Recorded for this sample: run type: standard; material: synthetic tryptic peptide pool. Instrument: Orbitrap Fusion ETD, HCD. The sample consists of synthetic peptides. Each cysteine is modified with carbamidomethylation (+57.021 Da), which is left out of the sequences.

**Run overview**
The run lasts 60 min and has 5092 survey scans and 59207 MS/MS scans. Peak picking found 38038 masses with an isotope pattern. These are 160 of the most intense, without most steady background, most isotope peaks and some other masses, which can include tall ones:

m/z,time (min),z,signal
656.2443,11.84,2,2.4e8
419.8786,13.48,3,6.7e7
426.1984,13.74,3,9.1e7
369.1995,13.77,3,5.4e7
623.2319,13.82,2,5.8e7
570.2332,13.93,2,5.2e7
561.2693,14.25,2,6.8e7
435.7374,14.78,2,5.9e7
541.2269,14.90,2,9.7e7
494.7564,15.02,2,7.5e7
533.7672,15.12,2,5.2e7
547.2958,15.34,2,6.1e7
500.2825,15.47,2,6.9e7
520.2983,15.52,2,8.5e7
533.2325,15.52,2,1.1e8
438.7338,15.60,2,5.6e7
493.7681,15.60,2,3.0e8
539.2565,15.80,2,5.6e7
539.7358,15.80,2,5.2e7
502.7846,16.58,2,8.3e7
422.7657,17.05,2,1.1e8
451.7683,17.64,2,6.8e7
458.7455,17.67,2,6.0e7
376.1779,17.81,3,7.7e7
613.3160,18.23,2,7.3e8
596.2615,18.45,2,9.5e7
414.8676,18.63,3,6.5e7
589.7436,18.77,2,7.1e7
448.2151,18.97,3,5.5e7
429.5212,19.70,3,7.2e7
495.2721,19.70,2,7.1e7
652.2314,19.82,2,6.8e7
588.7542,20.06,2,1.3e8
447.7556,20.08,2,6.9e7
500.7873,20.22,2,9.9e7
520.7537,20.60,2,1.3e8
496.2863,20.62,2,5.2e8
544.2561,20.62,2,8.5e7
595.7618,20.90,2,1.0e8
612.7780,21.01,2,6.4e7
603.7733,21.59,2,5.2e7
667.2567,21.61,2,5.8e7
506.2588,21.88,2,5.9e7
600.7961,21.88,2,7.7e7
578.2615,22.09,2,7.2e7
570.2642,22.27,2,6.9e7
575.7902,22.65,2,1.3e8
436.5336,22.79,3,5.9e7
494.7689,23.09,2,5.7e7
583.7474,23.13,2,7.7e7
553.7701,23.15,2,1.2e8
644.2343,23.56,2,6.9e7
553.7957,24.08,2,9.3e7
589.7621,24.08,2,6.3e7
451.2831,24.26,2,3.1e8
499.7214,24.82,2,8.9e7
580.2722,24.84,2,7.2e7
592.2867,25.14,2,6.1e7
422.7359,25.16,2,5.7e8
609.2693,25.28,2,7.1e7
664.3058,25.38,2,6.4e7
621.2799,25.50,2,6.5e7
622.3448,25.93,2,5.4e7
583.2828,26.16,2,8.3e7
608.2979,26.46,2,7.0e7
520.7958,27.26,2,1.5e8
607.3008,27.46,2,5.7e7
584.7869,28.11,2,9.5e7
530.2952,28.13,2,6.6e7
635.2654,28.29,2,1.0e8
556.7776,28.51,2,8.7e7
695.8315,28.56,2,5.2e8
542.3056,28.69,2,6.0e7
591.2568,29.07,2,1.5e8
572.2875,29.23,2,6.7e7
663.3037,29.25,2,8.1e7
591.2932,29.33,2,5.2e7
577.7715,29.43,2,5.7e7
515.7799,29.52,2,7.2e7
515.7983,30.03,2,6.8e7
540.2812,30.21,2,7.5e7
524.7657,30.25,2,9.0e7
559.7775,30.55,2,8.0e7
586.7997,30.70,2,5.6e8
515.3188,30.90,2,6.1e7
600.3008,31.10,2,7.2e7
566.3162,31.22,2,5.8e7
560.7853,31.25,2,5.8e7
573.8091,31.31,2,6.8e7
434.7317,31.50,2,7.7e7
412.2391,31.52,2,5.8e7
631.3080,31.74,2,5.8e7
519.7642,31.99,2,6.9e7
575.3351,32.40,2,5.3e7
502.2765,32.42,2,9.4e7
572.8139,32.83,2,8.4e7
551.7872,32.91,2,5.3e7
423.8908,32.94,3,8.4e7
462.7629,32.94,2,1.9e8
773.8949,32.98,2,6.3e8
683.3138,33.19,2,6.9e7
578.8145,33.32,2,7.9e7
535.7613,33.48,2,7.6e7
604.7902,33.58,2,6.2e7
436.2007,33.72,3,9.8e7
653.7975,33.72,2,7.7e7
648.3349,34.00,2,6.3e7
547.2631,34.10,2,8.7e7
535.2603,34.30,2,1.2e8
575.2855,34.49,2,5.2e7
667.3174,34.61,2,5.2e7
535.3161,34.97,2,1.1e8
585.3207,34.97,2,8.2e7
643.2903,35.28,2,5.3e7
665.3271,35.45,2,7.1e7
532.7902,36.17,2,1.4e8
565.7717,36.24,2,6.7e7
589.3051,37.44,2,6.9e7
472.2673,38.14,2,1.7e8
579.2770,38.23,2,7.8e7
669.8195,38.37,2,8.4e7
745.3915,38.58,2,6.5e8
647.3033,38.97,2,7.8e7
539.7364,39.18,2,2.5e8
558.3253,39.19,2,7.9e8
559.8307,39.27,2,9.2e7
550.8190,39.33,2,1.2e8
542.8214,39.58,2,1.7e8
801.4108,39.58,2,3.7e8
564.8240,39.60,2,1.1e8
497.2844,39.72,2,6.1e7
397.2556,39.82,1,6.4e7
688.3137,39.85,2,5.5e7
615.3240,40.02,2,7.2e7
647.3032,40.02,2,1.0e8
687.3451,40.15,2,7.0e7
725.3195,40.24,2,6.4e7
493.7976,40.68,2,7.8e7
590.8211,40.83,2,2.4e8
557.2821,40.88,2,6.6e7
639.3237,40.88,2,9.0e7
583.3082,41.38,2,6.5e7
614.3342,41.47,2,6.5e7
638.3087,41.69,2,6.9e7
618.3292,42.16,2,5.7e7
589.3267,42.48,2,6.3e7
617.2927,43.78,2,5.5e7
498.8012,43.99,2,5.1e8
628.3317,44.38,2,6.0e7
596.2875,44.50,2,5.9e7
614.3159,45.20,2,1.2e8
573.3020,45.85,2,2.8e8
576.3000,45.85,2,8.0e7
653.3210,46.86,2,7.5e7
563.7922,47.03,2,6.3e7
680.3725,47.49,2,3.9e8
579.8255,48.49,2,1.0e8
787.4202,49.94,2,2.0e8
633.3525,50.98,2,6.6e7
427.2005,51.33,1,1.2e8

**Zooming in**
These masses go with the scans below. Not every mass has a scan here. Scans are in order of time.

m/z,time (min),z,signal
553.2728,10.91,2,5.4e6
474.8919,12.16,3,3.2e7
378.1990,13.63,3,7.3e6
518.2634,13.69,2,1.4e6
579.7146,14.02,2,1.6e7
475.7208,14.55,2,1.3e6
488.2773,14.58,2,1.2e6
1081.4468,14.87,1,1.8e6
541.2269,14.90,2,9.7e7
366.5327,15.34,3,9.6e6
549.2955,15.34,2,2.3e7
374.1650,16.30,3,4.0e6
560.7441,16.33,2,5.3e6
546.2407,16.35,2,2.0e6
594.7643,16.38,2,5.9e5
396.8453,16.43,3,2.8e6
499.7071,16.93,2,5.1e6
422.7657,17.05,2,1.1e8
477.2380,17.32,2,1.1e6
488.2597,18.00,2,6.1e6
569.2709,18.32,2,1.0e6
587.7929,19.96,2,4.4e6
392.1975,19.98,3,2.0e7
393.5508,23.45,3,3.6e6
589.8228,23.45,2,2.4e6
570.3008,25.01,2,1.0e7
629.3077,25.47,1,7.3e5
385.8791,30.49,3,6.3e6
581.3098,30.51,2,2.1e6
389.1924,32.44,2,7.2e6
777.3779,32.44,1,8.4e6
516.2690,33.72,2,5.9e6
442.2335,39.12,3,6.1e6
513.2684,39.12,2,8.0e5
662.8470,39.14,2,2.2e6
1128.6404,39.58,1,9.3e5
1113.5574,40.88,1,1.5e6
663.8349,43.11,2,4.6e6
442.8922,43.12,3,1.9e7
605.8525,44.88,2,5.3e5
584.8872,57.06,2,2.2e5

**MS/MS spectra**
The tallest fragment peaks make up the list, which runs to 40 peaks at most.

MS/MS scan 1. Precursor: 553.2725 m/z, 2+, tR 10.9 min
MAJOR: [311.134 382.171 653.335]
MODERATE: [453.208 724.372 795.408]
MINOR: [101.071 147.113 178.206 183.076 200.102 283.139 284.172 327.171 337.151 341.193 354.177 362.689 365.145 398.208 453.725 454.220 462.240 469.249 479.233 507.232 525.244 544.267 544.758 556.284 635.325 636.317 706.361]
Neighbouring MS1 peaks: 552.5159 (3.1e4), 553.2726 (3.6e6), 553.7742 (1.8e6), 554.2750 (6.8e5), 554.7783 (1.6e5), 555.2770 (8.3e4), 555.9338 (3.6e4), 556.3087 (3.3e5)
Rank 1: [-17.0265]-QAQAAPSQGHK
Match probability: 0.99
Fragment annotation: 653.335 (y6), 382.171 (b4), 311.134 (b3), 724.372 (y7), 795.408 (y8), 453.208 (b5), 635.325 (y6-H2O), 327.171 (y6^2+), 507.232 (internal PSQGH), 556.284 (y5), 453.725 (y9-NH3^2+), 354.177 (y7-NH3^2+), 341.193 (y3), 365.145 (b4-NH3), 362.689 (y7^2+), 101.071 (imm Q), 200.102 (internal AQ), 544.758 (precursor-NH3^2+), 398.208 (y8^2+), 284.172 (y2), 183.076 (b2), 454.220 (y9-NH3^2+ M+1), 283.139 (a3), 544.267 (precursor-H2O^2+), 469.249 (y4), 706.361 (y7-H2O), 147.113 (y1), 462.240 (y9^2+)

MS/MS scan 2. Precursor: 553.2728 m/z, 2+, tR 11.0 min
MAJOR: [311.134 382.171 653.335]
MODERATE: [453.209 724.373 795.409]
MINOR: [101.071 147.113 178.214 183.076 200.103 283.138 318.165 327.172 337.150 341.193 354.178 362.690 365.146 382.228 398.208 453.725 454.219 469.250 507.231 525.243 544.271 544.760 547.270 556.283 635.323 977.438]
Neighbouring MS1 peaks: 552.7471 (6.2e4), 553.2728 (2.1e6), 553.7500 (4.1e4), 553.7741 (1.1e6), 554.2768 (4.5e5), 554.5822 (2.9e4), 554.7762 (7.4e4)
Same precursor as scan 1 and at about the same time. Shared peaks include that scan's y4, y5, y6, y6^2+, y7, y7^2+, y8 and y8^2+.
Rank 1: [-17.0265]-QAQAAPSQGHK
Match probability: 0.99
Fragment annotation: 653.335 (y6), 382.171 (b4), 311.134 (b3), 724.373 (y7), 795.409 (y8), 453.209 (b5), 635.323 (y6-H2O), 544.760 (precursor-NH3^2+), 327.172 (y6^2+), 365.146 (b4-NH3), 354.178 (y7-NH3^2+), 507.231 (internal PSQGH), 398.208 (y8^2+), 341.193 (y3), 200.103 (internal AQ), 453.725 (y9-NH3^2+), 556.283 (y5), 362.690 (y7^2+), 283.138 (a3), 101.071 (imm Q), 544.271 (precursor-H2O^2+), 183.076 (b2), 454.219 (y9-NH3^2+ M+1), 147.113 (y1), 469.250 (y4), 318.165 (y6-H2O^2+)

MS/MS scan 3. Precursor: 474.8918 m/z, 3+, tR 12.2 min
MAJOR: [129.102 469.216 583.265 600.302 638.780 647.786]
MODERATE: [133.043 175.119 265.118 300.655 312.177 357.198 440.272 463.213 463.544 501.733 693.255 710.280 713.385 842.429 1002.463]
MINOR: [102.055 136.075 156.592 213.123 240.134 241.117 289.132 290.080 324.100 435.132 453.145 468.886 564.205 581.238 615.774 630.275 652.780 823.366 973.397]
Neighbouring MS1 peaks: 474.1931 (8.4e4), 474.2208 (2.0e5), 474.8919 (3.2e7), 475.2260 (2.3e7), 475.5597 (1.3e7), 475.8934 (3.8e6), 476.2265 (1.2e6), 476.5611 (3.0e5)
Rank 1: KEYCELCKHR
Match probability: 0.99
Fragment annotation: 469.216 (precursor-NH3^3+), 647.786 (y9^2+), 583.265 (y8^2+), 600.302 (y4), 638.780 (y9-H2O^2+), 312.177 (y2), 175.119 (y1), 501.733 (y7^2+), 440.272 (y3), 713.385 (y5), 842.429 (y6), 710.280 (b5), 357.198 (y5^2+), 133.043 (imm C(cam)), 300.655 (y4^2+), 1002.463 (y7), 693.255 (b5-NH3), 453.145 (internal EYC), 615.774 (b9-H2O^2+), 240.134 (b2-H2O), 156.592 (y2^2+), 241.117 (b2-NH3), 823.366 (b6), 290.080 (internal CE), 435.132 (internal EYC-H2O), 468.886 (precursor-H2O^3+), 324.100 (internal YC), 289.132 (internal CK), 102.055 (imm E), 136.075 (imm Y), 581.238 (b4)

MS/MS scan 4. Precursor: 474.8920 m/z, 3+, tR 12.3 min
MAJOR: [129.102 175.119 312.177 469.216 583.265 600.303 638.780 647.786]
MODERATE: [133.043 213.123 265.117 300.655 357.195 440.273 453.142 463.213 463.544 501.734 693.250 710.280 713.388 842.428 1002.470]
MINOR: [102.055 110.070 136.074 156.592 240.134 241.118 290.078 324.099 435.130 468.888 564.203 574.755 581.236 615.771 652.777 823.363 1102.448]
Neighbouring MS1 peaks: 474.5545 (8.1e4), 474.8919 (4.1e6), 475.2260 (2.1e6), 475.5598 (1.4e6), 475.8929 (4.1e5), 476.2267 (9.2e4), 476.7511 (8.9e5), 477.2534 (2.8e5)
The same precursor as scan 3 and at about the same time. Recurring here: that scan's y4, y4^2+, y5, y5^2+, y6, y7^2+, y8^2+ and y9^2+.
Rank 1: KEYCELCKHR
Match probability: 0.99
Fragment annotation: 469.216 (precursor-NH3^3+), 647.786 (y9^2+), 583.265 (y8^2+), 600.303 (y4), 638.780 (y9-H2O^2+), 175.119 (y1), 312.177 (y2), 501.734 (y7^2+), 440.273 (y3), 710.280 (b5), 713.388 (y5), 842.428 (y6), 357.195 (y5^2+), 133.043 (imm C(cam)), 693.250 (b5-NH3), 453.142 (internal EYC), 300.655 (y4^2+), 240.134 (b2-H2O), 156.592 (y2^2+), 102.055 (imm E), 241.118 (b2-NH3), 615.771 (b9-H2O^2+), 823.363 (b6), 290.078 (internal CE), 136.074 (imm Y), 435.130 (internal EYC-H2O), 110.070 (imm H), 468.888 (precursor-H2O^3+), 574.755 (y8-NH3^2+), 324.099 (internal YC), 581.236 (b4)

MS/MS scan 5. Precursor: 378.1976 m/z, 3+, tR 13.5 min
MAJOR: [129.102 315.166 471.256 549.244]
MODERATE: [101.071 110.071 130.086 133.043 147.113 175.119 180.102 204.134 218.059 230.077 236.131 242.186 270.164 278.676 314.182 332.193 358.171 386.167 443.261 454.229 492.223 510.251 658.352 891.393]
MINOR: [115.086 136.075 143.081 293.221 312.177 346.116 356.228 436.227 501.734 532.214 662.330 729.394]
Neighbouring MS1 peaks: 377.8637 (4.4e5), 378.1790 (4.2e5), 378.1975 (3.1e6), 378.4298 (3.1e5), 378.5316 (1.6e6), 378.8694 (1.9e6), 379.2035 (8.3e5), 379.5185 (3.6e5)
Rank 1: LKNDLGCQGK
Match probability: 0.99
Fragment annotation: 549.244 (y5), 129.102 (y1-H2O), 471.256 (b4), 315.166 (y3-NH3), 492.223 (y4), 236.131 (b4^2+), 204.134 (y2), 314.182 (y3-H2O), 332.193 (y3), 358.171 (internal KND), 147.113 (y1), 510.251 (y9^2+), 133.043 (imm C(cam)), 130.086 (y1-NH3), 242.186 (b2), 101.071 (imm Q), 443.261 (a4), 230.077 (internal ND), 454.229 (b4-NH3), 218.059 (internal GC), 891.393 (y8), 501.734 (y9-NH3^2+), 532.214 (y5-NH3), 346.116 (internal GCQ), 312.177 (b6-H2O^2+), 662.330 (y6), 356.228 (b3)

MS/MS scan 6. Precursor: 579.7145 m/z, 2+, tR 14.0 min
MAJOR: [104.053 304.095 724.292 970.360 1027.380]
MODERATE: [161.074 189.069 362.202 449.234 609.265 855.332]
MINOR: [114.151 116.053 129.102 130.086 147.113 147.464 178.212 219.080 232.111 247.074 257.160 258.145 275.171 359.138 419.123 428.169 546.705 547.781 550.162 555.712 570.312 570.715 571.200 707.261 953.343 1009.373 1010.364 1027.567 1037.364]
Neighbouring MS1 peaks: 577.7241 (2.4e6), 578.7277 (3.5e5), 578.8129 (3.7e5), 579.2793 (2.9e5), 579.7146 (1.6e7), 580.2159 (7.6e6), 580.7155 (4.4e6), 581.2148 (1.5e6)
Rank 1: MGDMDCSSQK
Match probability: 0.99
Fragment annotation: 1027.380 (y9), 104.053 (imm M), 724.292 (y6), 304.095 (b3), 970.360 (y8), 855.332 (y7), 609.265 (y5), 189.069 (b2), 161.074 (a2), 449.234 (y4), 362.202 (y3), 147.113 (y1), 129.102 (y1-H2O), 571.200 (precursor-NH3^2+), 1009.373 (y9-H2O), 219.080 (internal DM-CO), 275.171 (y2), 550.162 (b5), 1010.364 (y9-H2O M+1), 428.169 (y7^2+), 258.145 (y2-NH3), 419.123 (internal GDMD), 247.074 (internal DM), 130.086 (y1-NH3), 257.160 (y2-H2O), 707.261 (y6-NH3)

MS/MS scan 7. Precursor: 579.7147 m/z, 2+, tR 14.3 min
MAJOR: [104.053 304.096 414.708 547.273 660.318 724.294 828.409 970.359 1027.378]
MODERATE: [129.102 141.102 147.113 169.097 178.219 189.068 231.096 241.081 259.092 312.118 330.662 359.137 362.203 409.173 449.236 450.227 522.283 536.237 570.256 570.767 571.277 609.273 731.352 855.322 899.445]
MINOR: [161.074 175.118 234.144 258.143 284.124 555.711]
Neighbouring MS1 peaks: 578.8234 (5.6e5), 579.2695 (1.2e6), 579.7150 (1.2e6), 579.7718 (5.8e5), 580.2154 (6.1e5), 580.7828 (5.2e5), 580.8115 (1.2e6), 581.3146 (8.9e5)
Same precursor as scan 6 and at about the same time. The peaks in common include that scan's y1, y3, y4, y5, y6, y7, y8 and y9.
Rank 1: MGDMDCSSQK
Match probability: 0.99
Fragment annotation: 1027.378 (y9), 104.053 (imm M), 724.294 (y6), 970.359 (y8), 304.096 (b3), 129.102 (y1-H2O), 855.322 (y7), 609.273 (y5), 189.068 (b2), 147.113 (y1), 449.236 (y4), 362.203 (y3), 258.143 (y2-NH3), 161.074 (a2)

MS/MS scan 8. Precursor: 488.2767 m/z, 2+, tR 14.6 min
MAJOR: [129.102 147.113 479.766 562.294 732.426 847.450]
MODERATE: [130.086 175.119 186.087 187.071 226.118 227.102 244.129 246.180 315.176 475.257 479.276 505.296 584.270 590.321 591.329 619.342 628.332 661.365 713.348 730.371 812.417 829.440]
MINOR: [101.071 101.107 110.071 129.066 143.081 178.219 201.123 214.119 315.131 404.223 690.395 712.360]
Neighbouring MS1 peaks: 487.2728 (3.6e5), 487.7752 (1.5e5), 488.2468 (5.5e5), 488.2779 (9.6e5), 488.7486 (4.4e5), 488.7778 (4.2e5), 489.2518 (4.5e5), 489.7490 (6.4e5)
Rank 1: KDINSTAVK
Match probability: 0.99
Fragment annotation: 847.450 (y8), 129.102 (y1-H2O), 479.766 (precursor-NH3^2+), 147.113 (y1), 732.426 (y7), 730.371 (b7), 130.086 (y1-NH3), 829.440 (b8), 619.342 (y6), 246.180 (y2), 479.276 (precursor-H2O^2+), 227.102 (b2-NH3), 226.118 (b2-H2O), 505.296 (y5), 244.129 (b2), 713.348 (b7-NH3), 812.417 (b8-NH3), 101.107 (a1), 201.123 (y4-NH3^2+), 712.360 (b7-H2O)

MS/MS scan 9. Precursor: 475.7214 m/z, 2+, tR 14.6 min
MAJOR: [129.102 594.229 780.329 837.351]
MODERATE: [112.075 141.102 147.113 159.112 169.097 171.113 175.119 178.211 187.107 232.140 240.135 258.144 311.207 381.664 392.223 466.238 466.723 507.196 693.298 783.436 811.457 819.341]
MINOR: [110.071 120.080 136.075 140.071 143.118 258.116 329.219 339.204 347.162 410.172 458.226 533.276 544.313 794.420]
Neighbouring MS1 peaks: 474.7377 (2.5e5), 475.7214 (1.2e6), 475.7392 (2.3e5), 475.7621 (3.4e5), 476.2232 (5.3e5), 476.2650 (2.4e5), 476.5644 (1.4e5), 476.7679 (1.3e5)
Rank 1: IGSVSCDGR
Match probability: 0.99
Fragment annotation: 837.351 (y8), 594.229 (y5), 780.329 (y7), 232.140 (y2), 171.113 (b2), 258.144 (b3), 381.664 (y7-H2O^2+), 240.135 (b3-H2O), 693.298 (y6), 507.196 (y4), 175.119 (y1), 159.112 (internal SV-CO), 187.107 (internal SV), 169.097 (internal SV-H2O), 819.341 (y8-H2O), 339.204 (b4-H2O), 410.172 (y8-H2O^2+), 143.118 (a2)

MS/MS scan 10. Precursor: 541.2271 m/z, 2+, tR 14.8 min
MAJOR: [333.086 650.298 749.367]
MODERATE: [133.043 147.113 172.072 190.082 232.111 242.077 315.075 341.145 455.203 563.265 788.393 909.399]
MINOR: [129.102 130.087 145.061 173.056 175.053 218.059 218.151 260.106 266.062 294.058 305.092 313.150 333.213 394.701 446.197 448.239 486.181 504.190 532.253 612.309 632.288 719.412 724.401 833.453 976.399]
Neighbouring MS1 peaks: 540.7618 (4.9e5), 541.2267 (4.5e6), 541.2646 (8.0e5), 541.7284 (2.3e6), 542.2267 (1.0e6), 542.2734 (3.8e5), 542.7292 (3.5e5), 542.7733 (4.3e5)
Rank 1: DGCVSDDSVK
Match probability: 0.99
Fragment annotation: 650.298 (y6), 749.367 (y7), 333.086 (b3), 133.043 (imm C(cam)), 563.265 (y5), 455.203 (y8^2+), 147.113 (y1), 232.111 (internal CV-CO), 909.399 (y8), 315.075 (b3-H2O), 305.092 (a3), 448.239 (y4), 173.056 (b2), 333.213 (y3), 129.102 (y1-H2O), 446.197 (y8-H2O^2+), 145.061 (a2), 218.059 (internal GC), 260.106 (internal CV), 130.087 (y1-NH3), 632.288 (y6-H2O)

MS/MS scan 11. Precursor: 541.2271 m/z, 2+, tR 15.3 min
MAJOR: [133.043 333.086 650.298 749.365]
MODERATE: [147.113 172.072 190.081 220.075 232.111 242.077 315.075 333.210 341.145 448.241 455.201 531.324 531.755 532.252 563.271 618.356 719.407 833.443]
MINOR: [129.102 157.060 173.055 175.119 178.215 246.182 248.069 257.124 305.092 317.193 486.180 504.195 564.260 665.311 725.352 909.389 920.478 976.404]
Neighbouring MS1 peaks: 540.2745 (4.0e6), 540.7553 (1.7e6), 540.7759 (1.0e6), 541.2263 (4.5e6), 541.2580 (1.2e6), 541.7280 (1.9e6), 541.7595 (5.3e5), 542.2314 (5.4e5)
Same precursor as scan 10. Recurring here: scan 10's y1, y3, y4, y5, y6, y7, y8 and y8^2+.
Rank 1: DGCVSDDSVK
Match probability: 0.99
Fragment annotation: 650.298 (y6), 749.365 (y7), 333.086 (b3), 133.043 (imm C(cam)), 455.201 (y8^2+), 563.271 (y5), 315.075 (b3-H2O), 147.113 (y1), 333.210 (y3), 448.241 (y4), 909.389 (y8), 305.092 (a3), 173.055 (b2), 246.182 (y2), 129.102 (y1-H2O)
Another precursor seems to contribute: CSNTSTLAAR (2+, m/z 540.76): 175.119 (y1), 248.069 (b2), 317.193 (y3), 531.324 (y5), 618.356 (y6), 719.407 (y7), 833.443 (y8), 920.478 (y9)

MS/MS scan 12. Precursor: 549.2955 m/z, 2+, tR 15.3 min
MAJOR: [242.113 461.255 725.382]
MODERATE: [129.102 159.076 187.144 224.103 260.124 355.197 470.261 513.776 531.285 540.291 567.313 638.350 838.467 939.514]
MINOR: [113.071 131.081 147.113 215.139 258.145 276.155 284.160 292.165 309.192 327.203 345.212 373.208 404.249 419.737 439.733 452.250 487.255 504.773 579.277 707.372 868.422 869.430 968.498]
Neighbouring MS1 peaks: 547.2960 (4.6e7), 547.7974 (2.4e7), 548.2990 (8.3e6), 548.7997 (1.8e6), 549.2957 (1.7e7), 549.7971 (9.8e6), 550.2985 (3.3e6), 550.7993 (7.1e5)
Rank 1: ASTISAYKEK
Match probability: 0.99
Fragment annotation: 725.382 (y6), 242.113 (b3-H2O), 461.255 (y8-H2O^2+), 838.467 (y7), 470.261 (y8^2+), 513.776 (y9^2+), 939.514 (y8), 187.144 (internal TI-CO), 638.350 (y5), 129.102 (y1-H2O), 540.291 (precursor-H2O^2+), 567.313 (y4), 260.124 (b3), 159.076 (b2), 355.197 (b4-H2O), 131.081 (a2), 419.737 (y7^2+), 404.249 (y3), 147.113 (y1), 215.139 (internal TI), 276.155 (y2), 292.165 (internal YK), 707.372 (y6-H2O), 345.212 (a4), 373.208 (b4), 258.145 (y2-H2O), 504.773 (y9-H2O^2+)

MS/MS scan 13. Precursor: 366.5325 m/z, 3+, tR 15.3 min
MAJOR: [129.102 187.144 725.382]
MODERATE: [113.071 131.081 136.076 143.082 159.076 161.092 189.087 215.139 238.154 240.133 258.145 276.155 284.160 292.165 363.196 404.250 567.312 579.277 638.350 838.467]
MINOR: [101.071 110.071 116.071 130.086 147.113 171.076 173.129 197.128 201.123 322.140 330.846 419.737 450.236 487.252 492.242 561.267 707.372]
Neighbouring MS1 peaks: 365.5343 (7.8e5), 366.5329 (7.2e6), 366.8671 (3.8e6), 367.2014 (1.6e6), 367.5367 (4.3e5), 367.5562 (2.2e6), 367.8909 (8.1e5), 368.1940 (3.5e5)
Same neutral mass as scan 12, at another charge and at about the same time. Recurring here: scan 12's y1, y2, y3, y4, y5, y6, y7 and y7^2+.
Rank 1: ASTISAYKEK
Match probability: 0.99
Fragment annotation: 725.382 (y6), 187.144 (internal TI-CO), 129.102 (y1-H2O), 131.081 (a2), 567.312 (y4), 292.165 (internal YK), 638.350 (y5), 136.076 (imm Y), 404.250 (y3), 159.076 (b2), 838.467 (y7), 189.087 (internal ST), 276.155 (y2), 161.092 (internal ST-CO), 363.196 (y6^2+), 215.139 (internal TI), 258.145 (y2-H2O), 284.160 (y4^2+), 147.113 (y1), 419.737 (y7^2+), 130.086 (y1-NH3), 322.140 (internal SAY), 171.076 (internal ST-H2O), 197.128 (internal TI-H2O), 450.236 (internal SAYK), 201.123 (internal IS), 492.242 (internal AYKE), 173.129 (internal IS-CO), 707.372 (y6-H2O)

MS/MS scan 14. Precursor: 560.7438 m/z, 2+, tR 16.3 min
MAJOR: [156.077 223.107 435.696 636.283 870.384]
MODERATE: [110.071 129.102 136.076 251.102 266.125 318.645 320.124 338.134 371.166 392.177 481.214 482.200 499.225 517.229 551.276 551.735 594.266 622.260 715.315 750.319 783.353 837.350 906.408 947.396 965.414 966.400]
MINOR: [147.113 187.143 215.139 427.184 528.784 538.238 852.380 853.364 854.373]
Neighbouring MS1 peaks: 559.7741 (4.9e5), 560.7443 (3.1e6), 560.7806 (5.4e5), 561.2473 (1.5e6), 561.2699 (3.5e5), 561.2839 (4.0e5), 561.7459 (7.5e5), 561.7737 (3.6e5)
Rank 1: SYSFHQSQH
Match probability: 0.99
Fragment annotation: 223.107 (a2), 156.077 (y1), 870.384 (y7), 435.696 (y7^2+), 636.283 (y5), 110.071 (imm H), 251.102 (b2), 551.735 (precursor-H2O^2+), 318.645 (y5^2+), 371.166 (y3), 965.414 (b8), 499.225 (y4), 517.229 (y8^2+), 481.214 (y4-H2O), 482.200 (y4-NH3), 320.124 (b3-H2O), 338.134 (b3), 392.177 (y6^2+), 750.319 (b6), 783.353 (y6), 594.266 (a5), 622.260 (b5), 947.396 (b8-H2O), 136.076 (imm Y), 266.125 (y2-H2O), 837.350 (b7), 427.184 (y7-NH3^2+), 852.380 (y7-H2O), 853.364 (y7-NH3)

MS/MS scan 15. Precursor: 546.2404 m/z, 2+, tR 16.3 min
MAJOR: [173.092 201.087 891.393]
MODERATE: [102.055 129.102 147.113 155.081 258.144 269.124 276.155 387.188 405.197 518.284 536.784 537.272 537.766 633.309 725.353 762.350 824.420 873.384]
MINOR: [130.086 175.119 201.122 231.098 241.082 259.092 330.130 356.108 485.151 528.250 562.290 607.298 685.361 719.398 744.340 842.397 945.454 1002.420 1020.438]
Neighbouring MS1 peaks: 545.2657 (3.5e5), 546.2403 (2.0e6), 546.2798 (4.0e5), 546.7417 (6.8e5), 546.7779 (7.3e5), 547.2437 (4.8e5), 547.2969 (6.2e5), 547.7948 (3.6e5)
Rank 1: unidentified

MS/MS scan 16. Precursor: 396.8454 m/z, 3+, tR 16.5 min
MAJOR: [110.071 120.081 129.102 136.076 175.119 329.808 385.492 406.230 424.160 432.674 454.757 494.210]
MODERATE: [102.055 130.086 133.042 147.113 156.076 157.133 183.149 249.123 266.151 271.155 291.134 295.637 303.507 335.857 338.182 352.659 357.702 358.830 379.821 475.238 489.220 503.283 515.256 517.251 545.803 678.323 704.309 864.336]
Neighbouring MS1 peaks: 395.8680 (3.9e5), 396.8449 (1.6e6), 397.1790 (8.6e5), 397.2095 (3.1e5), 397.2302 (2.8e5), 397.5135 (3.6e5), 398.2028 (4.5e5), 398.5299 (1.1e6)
Rank 1: NPICNDHYR
Match probability: 0.99
Fragment annotation: 432.674 (y6^2+), 175.119 (y1), 110.071 (imm H), 136.076 (imm Y), 424.160 (y6-NH3^2+), 338.182 (y2), 358.830 (y8^3+), 475.238 (y3), 704.309 (y5), 864.336 (y6), 489.220 (y7^2+), 352.659 (y5^2+), 133.042 (imm C(cam)), 295.637 (y4^2+)

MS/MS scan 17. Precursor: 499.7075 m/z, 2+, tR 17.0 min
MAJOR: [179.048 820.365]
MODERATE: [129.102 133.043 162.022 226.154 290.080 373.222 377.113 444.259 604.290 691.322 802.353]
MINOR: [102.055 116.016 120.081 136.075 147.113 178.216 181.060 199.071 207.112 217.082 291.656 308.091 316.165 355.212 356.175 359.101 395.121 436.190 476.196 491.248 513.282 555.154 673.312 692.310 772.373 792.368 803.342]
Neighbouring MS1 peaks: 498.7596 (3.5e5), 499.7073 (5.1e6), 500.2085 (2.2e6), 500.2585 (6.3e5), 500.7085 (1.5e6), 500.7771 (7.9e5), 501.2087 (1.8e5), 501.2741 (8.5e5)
Rank 1: KPFACSEC
Match probability: 0.99
Fragment annotation: 179.048 (y1), 820.365 (b7), 290.080 (y2-H2O), 133.043 (imm C(cam)), 691.322 (b6), 604.290 (b5), 444.259 (b4), 802.353 (b7-H2O), 226.154 (b2), 373.222 (b3), 377.113 (y3-H2O), 673.312 (b6-H2O), 792.368 (a7), 102.055 (imm E), 355.212 (b3-H2O), 476.196 (internal PFAC), 316.165 (internal PFA), 803.342 (b7-NH3), 308.091 (y2), 395.121 (y3), 217.082 (internal SE), 199.071 (internal SE-H2O), 120.081 (imm F), 555.154 (y4)

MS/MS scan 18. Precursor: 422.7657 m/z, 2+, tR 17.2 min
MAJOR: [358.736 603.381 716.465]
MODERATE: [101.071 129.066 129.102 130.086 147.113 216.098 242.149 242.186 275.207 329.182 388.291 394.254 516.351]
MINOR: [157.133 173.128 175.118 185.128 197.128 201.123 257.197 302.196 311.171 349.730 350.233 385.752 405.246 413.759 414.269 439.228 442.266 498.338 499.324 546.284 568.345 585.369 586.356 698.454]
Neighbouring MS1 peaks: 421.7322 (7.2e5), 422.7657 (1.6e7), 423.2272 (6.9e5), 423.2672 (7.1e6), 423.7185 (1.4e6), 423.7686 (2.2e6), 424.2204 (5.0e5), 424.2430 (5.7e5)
Rank 1: unknown

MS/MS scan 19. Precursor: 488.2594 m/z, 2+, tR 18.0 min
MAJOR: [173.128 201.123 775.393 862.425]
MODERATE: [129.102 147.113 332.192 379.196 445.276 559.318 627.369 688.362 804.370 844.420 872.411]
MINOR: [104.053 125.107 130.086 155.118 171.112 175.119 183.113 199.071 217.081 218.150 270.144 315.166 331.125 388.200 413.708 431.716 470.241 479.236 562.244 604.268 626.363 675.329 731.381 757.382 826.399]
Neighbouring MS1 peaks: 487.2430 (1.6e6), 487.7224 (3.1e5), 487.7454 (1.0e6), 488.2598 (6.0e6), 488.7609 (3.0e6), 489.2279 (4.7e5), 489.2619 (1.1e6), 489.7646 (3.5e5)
Rank 1: LSSENLNAK
Match probability: 0.99
Fragment annotation: 775.393 (y7), 862.425 (y8), 173.128 (a2), 201.123 (b2), 559.318 (y5), 129.102 (y1-H2O), 688.362 (y6), 379.196 (y7-H2O^2+), 332.192 (y3), 445.276 (y4), 844.420 (y8-H2O), 147.113 (y1), 217.081 (internal SE), 218.150 (y2), 183.113 (b2-H2O), 270.144 (b3-H2O), 757.382 (y7-H2O), 315.166 (y3-NH3), 130.086 (y1-NH3), 331.125 (internal SEN), 199.071 (internal SE-H2O), 388.200 (y7^2+), 431.716 (y8^2+)

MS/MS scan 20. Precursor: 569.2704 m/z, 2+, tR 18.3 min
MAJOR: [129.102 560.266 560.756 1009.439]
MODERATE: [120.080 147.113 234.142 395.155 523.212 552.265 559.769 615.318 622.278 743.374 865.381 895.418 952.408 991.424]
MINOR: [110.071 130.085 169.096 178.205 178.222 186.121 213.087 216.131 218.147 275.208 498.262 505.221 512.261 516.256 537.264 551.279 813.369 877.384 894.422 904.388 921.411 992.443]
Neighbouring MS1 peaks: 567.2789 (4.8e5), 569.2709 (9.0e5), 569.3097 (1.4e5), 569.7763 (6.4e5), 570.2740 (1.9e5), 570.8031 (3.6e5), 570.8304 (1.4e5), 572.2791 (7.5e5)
Rank 1: KGSGWVQ[+0.9840]CSK
Match probability: 0.98
Fragment annotation: 129.102 (y1-H2O), 560.756 (precursor-NH3^2+), 1009.439 (y9), 560.266 (precursor-H2O^2+), 147.113 (y1), 952.408 (y8), 234.142 (y2), 622.278 (y5), 865.381 (y7), 615.318 (b6), 991.424 (b9), 523.212 (y4), 904.388 (b8), 130.085 (y1-NH3), 186.121 (b2), 516.256 (b5), 992.443 (b9 M+1), 169.096 (b2-NH3), 505.221 (y9^2+), 216.131 (y2-H2O)

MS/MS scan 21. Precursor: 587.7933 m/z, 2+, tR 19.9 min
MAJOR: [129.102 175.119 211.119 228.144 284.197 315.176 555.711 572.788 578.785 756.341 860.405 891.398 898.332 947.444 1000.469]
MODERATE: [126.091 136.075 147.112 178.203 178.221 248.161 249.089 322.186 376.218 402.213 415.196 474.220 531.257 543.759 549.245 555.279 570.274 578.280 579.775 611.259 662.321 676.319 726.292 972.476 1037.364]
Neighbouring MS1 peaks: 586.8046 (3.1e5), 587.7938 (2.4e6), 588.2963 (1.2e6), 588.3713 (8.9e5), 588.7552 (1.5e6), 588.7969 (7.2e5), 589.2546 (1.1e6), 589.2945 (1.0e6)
Rank 1: ARSPSPCPFR
Match probability: 0.99
Fragment annotation: 578.785 (precursor-H2O^2+), 860.405 (y7), 175.119 (y1), 947.444 (y8), 756.341 (b7), 211.119 (b2-NH3), 315.176 (b3), 228.144 (b2), 1000.469 (b9), 402.213 (y3-NH3), 474.220 (y8^2+), 322.186 (y2), 676.319 (y5), 543.759 (y9-NH3^2+), 972.476 (a9)

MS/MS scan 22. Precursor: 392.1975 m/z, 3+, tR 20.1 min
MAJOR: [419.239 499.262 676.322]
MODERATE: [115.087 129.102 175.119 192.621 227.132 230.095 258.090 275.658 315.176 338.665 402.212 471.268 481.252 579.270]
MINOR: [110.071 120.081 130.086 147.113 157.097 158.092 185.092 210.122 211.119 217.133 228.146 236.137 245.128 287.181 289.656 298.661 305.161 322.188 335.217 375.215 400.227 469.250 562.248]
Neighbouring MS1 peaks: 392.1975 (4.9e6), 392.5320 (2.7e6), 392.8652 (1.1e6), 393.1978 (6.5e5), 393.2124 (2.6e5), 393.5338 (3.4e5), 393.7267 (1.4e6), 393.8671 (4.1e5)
The same neutral mass as scan 21, at another charge and at about the same time. The peaks in common include scan 21's b2, b3, y1, y2 and y5.
Rank 1: ARSPSPCPFR
Match probability: 0.99
Fragment annotation: 419.239 (y3), 499.262 (b5), 676.322 (y5), 481.252 (b5-H2O), 175.119 (y1), 471.268 (a5), 579.270 (y4), 315.176 (b3), 338.665 (y5^2+), 230.095 (internal PC-CO), 258.090 (internal PC), 402.212 (y3-NH3), 120.081 (imm F), 298.661 (b6^2+), 211.119 (b2-NH3), 289.656 (b6-H2O^2+), 228.146 (b2), 210.122 (y3^2+), 322.188 (y2), 157.097 (internal SP-CO), 287.181 (a3), 217.133 (internal PF-CO), 305.161 (y2-NH3), 562.248 (y4-NH3), 185.092 (internal SP), 158.092 (b3^2+), 245.128 (internal PF)

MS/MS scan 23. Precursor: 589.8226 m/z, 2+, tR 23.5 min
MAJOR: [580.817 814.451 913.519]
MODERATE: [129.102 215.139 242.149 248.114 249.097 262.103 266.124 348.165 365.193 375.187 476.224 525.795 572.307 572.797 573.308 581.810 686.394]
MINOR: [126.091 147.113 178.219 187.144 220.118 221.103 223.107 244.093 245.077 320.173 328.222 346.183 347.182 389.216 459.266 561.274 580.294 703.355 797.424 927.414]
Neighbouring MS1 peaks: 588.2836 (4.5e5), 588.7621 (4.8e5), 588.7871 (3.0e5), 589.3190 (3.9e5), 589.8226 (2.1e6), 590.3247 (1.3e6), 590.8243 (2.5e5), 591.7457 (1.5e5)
Rank 1: QHVQINLNGR
Match probability: 0.99
Fragment annotation: 580.817 (precursor-H2O^2+), 913.519 (y8), 814.451 (y7), 249.097 (b2-NH3), 573.308 (y5), 686.394 (y6), 476.224 (b4-NH3), 242.149 (internal QI), 348.165 (b3-NH3), 248.114 (b2-H2O), 525.795 (y9^2+), 365.193 (b3), 266.124 (b2), 797.424 (y7-NH3), 459.266 (y4), 347.182 (b3-H2O), 703.355 (b6-NH3), 346.183 (y3)

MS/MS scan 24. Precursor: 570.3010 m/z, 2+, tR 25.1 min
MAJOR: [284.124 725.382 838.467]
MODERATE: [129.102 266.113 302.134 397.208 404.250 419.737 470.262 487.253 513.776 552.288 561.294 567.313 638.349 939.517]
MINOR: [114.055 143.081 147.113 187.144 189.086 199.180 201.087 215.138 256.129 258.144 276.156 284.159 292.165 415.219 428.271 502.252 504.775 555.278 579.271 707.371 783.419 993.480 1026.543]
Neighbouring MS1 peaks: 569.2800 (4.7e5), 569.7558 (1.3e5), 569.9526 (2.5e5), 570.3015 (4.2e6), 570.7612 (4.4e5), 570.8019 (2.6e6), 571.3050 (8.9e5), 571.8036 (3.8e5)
Relative to scan 12, this peptide measures about 42.01 Da heavier. Recurring here: scan 12's y4, y5, y6, y7, y7^2+, y8, y8^2+ and y9^2+. Shifted by that mass: scan 12's b2 to 201.087, b3 to 302.134, b4 to 415.219.
Rank 1: [+42.0106]-ASTISAYKEK
Match probability: 0.99
Fragment annotation: 725.382 (y6), 284.124 (b3-H2O), 838.467 (y7), 513.776 (y9^2+), 302.134 (b3), 397.208 (b4-H2O), 638.349 (y5), 561.294 (precursor-H2O^2+), 129.102 (y1-H2O), 470.262 (y8^2+), 567.313 (y4), 419.737 (y7^2+), 939.517 (y8), 404.250 (y3), 1026.543 (y9), 187.144 (internal TI-CO), 147.113 (y1), 114.055 (b1), 276.156 (y2), 555.278 (b6-H2O), 201.087 (b2), 415.219 (b4), 707.371 (y6-H2O), 502.252 (b5), 215.138 (internal TI), 504.775 (y9-H2O^2+), 258.144 (y2-H2O), 292.165 (internal YK), 993.480 (b9), 189.086 (internal ST)

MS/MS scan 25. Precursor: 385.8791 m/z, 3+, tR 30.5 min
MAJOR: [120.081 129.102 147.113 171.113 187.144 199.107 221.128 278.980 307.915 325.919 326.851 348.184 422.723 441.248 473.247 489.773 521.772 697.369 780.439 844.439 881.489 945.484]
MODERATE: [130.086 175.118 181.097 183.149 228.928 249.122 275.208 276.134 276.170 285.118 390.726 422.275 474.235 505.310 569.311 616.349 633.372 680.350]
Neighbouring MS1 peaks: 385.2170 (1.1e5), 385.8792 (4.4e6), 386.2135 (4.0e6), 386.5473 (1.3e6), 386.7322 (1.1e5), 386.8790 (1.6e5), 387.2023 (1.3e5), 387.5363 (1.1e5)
Rank 1: IPTFQM[+15.9949]FKK
Match probability: 0.99
Fragment annotation: 129.102 (y1-H2O), 348.184 (y8^3+), 844.439 (y6), 147.113 (y1), 521.772 (y8^2+), 473.247 (y7^2+), 945.484 (y7), 881.489 (y7-CH4SO), 780.439 (y6-CH4SO), 697.369 (y5), 120.081 (imm F), 422.723 (y6^2+), 441.248 (b4-H2O), 489.773 (y8-CH4SO^2+), 130.086 (y1-NH3), 422.275 (y3), 569.311 (y4), 633.372 (y5-CH4SO), 680.350 (y5-NH3), 474.235 (internal PTFQ), 275.208 (y2), 505.310 (y4-CH4SO), 390.726 (y6-CH4SO^2+), 183.149 (a2)

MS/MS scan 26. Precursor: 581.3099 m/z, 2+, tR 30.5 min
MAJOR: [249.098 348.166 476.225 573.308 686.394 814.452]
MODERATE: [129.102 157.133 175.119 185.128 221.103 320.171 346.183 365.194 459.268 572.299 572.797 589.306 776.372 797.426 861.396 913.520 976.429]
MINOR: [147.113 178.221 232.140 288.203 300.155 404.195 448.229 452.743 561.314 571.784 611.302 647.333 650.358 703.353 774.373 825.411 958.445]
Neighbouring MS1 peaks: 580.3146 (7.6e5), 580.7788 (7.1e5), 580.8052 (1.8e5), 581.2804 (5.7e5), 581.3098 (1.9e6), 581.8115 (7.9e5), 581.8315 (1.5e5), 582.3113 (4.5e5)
Compared with scan 23, the neutral mass is about 17.03 Da lighter. The peaks in common include that scan's y3, y4, y5, y6, y7 and y8. Shifted by that mass: that scan's b2 to 249.098, b3 to 348.166.
Rank 1: [-17.0265]-QHVQINLNGR
Match probability: 0.99
Fragment annotation: 249.098 (b2), 814.452 (y7), 573.308 (y5), 476.225 (b4), 348.166 (b3), 686.394 (y6), 913.520 (y8), 572.797 (precursor-NH3^2+), 221.103 (a2), 589.306 (b5), 320.171 (a3), 797.426 (y7-NH3), 572.299 (precursor-H2O^2+), 365.194 (internal HVQ), 459.268 (y4), 346.183 (y3), 175.119 (y1), 232.140 (y2), 448.229 (a4), 703.353 (b6), 561.314 (a5)

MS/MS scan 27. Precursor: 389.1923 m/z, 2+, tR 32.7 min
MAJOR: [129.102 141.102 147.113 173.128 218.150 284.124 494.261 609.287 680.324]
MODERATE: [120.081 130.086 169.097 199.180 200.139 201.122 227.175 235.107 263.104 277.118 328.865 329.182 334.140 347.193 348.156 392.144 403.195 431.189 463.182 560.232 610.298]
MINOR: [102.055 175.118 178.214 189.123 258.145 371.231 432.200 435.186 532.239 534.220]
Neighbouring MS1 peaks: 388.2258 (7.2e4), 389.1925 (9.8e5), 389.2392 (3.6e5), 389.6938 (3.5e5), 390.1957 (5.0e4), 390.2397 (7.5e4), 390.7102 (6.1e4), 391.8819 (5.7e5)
Rank 1: PADFEAK
Match probability: 0.99
Fragment annotation: 680.324 (y6), 218.150 (y2), 141.102 (a2), 609.287 (y5), 129.102 (y1-H2O), 284.124 (b3), 147.113 (y1), 494.261 (y4), 120.081 (imm F), 169.097 (b2), 130.086 (y1-NH3), 392.144 (internal DFE), 463.182 (internal ADFE), 201.122 (y2-NH3), 277.118 (internal FE), 347.193 (y3), 263.104 (internal DF), 235.107 (internal DF-CO), 329.182 (y3-H2O), 334.140 (internal ADF), 403.195 (a4), 431.189 (b4), 200.139 (y2-H2O), 610.298 (y5 M+1), 560.232 (b5), 348.156 (internal FEA), 532.239 (a5), 102.055 (imm E), 432.200 (b4 M+1)

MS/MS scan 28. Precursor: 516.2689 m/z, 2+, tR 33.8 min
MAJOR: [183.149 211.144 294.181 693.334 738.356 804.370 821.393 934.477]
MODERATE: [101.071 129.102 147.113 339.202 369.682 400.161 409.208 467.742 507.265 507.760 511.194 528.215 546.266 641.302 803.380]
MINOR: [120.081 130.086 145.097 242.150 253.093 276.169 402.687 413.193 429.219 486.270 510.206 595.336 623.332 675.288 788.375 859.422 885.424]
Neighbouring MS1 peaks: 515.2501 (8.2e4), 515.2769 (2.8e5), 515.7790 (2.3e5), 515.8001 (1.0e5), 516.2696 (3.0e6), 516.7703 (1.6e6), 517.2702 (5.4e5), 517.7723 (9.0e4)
Rank 1: PLQFHDFK
Match probability: 0.99
Fragment annotation: 183.149 (a2), 294.181 (y2), 821.393 (y6), 934.477 (y7), 738.356 (b6), 211.144 (b2), 804.370 (y6-NH3), 693.334 (y5), 339.202 (b3), 147.113 (y1), 546.266 (y4), 129.102 (y1-H2O), 803.380 (y6-H2O), 409.208 (y3), 467.742 (y7^2+), 369.682 (b6^2+), 400.161 (internal FHD), 528.215 (internal QFHD), 507.265 (precursor-H2O^2+), 507.760 (precursor-NH3^2+), 101.071 (imm Q), 623.332 (b5), 402.687 (y6-NH3^2+), 253.093 (internal HD), 130.086 (y1-NH3), 486.270 (b4), 885.424 (b7), 276.169 (y2-H2O), 595.336 (a5), 120.081 (imm F), 413.193 (internal QFH), 242.150 (internal LQ)

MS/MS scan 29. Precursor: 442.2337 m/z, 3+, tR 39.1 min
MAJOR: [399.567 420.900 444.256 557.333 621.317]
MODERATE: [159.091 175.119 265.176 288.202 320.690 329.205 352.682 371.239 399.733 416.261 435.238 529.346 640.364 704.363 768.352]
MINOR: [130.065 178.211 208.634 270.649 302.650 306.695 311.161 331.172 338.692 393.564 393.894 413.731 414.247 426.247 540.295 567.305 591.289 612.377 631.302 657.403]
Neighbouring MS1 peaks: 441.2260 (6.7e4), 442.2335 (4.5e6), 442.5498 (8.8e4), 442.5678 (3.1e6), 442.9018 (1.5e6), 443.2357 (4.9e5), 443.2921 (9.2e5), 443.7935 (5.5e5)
Rank 1: SRSLLM[+15.9949]WM[+15.9949]LR
Match probability: 0.99
Fragment annotation: 444.256 (b4), 621.317 (y4), 420.900 (precursor-CH4SO^3+), 704.363 (y5-CH4SO), 435.238 (y3), 288.202 (y2), 416.261 (a4), 371.239 (y3-CH4SO), 159.091 (imm W), 768.352 (y5), 175.119 (y1), 331.172 (b3), 302.650 (y4-NH3^2+), 311.161 (y4^2+), 426.247 (b4-H2O)

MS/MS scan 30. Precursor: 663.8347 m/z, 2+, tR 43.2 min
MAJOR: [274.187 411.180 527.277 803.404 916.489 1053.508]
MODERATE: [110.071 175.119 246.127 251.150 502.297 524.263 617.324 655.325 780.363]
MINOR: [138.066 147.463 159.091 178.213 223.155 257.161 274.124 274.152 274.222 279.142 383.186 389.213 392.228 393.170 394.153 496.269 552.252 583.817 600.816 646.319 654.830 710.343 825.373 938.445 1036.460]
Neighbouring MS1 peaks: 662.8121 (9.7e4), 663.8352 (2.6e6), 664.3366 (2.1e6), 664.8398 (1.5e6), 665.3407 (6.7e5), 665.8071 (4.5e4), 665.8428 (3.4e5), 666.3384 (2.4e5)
Rank 1: CLHIWDLDVR
Match probability: 0.99
Fragment annotation: 274.187 (y2), 411.180 (b3), 803.404 (y6), 527.277 (y8^2+), 916.489 (y7), 524.263 (b4), 246.127 (a2), 110.071 (imm H), 251.150 (internal LH), 502.297 (y4), 655.325 (precursor-NH3^2+), 175.119 (y1), 617.324 (y5), 223.155 (internal LH-CO), 654.830 (precursor-H2O^2+), 825.373 (b6), 496.269 (a4), 274.124 (b2), 393.170 (b3-H2O), 710.343 (b5), 583.817 (y9^2+), 552.252 (internal HIWD), 938.445 (b7), 389.213 (y3), 257.161 (y2-NH3), 383.186 (a3), 159.091 (imm W)

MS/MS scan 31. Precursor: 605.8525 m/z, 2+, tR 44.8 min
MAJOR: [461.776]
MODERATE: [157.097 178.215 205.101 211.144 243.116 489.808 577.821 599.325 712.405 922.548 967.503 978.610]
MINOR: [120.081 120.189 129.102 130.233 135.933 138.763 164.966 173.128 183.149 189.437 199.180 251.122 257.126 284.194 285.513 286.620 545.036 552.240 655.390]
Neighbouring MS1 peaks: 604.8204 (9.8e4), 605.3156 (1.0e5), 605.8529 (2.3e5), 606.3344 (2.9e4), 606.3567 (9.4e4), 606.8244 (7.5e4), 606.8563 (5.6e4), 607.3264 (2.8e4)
Rank 1: unknown

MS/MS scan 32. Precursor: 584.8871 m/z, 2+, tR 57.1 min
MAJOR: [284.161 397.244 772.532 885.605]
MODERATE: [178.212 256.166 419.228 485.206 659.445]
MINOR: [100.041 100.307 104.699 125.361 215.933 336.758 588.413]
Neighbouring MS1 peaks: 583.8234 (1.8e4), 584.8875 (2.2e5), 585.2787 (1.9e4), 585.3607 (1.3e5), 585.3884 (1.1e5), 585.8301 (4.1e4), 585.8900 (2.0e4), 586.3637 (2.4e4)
Rank 1: VALISPTVLKK
Match probability: 0.60
Fragment annotation: 885.605 (y8), 588.413 (y5)

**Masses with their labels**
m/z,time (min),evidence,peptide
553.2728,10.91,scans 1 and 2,[-17.0265]-QAQAAPSQGHK
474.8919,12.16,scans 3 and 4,KEYCELCKHR
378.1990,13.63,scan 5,LKNDLGCQGK
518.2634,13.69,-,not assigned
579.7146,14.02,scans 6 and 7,MGDMDCSSQK
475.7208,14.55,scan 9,IGSVSCDGR
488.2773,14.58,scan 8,KDINSTAVK
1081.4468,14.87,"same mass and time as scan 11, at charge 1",DGCVSDDSVK
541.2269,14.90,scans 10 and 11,DGCVSDDSVK
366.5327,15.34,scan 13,ASTISAYKEK
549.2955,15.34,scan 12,ASTISAYKEK
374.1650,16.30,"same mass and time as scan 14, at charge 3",SYSFHQSQH
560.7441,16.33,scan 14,SYSFHQSQH
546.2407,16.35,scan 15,not assigned
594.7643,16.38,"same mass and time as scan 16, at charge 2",NPICNDHYR
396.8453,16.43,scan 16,NPICNDHYR
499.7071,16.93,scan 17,KPFACSEC
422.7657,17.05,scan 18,not assigned
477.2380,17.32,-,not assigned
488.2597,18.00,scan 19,LSSENLNAK
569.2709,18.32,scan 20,KGSGWVQ[+0.9840]CSK
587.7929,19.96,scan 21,ARSPSPCPFR
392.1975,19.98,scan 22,ARSPSPCPFR
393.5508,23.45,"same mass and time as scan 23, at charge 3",QHVQINLNGR
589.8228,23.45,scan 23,QHVQINLNGR
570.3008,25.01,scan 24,[+42.0106]-ASTISAYKEK
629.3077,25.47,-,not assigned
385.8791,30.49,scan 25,IPTFQM[+15.9949]FKK
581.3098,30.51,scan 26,[-17.0265]-QHVQINLNGR
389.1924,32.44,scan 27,PADFEAK
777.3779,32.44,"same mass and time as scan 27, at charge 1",PADFEAK
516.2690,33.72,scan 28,PLQFHDFK
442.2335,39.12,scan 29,SRSLLM[+15.9949]WM[+15.9949]LR
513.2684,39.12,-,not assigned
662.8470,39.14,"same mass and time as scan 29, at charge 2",SRSLLM[+15.9949]WM[+15.9949]LR
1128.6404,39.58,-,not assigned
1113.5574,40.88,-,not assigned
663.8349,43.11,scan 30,CLHIWDLDVR
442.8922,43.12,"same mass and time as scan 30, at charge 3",CLHIWDLDVR
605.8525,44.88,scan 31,not assigned
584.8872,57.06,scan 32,VALISPTVLKK (uncertain)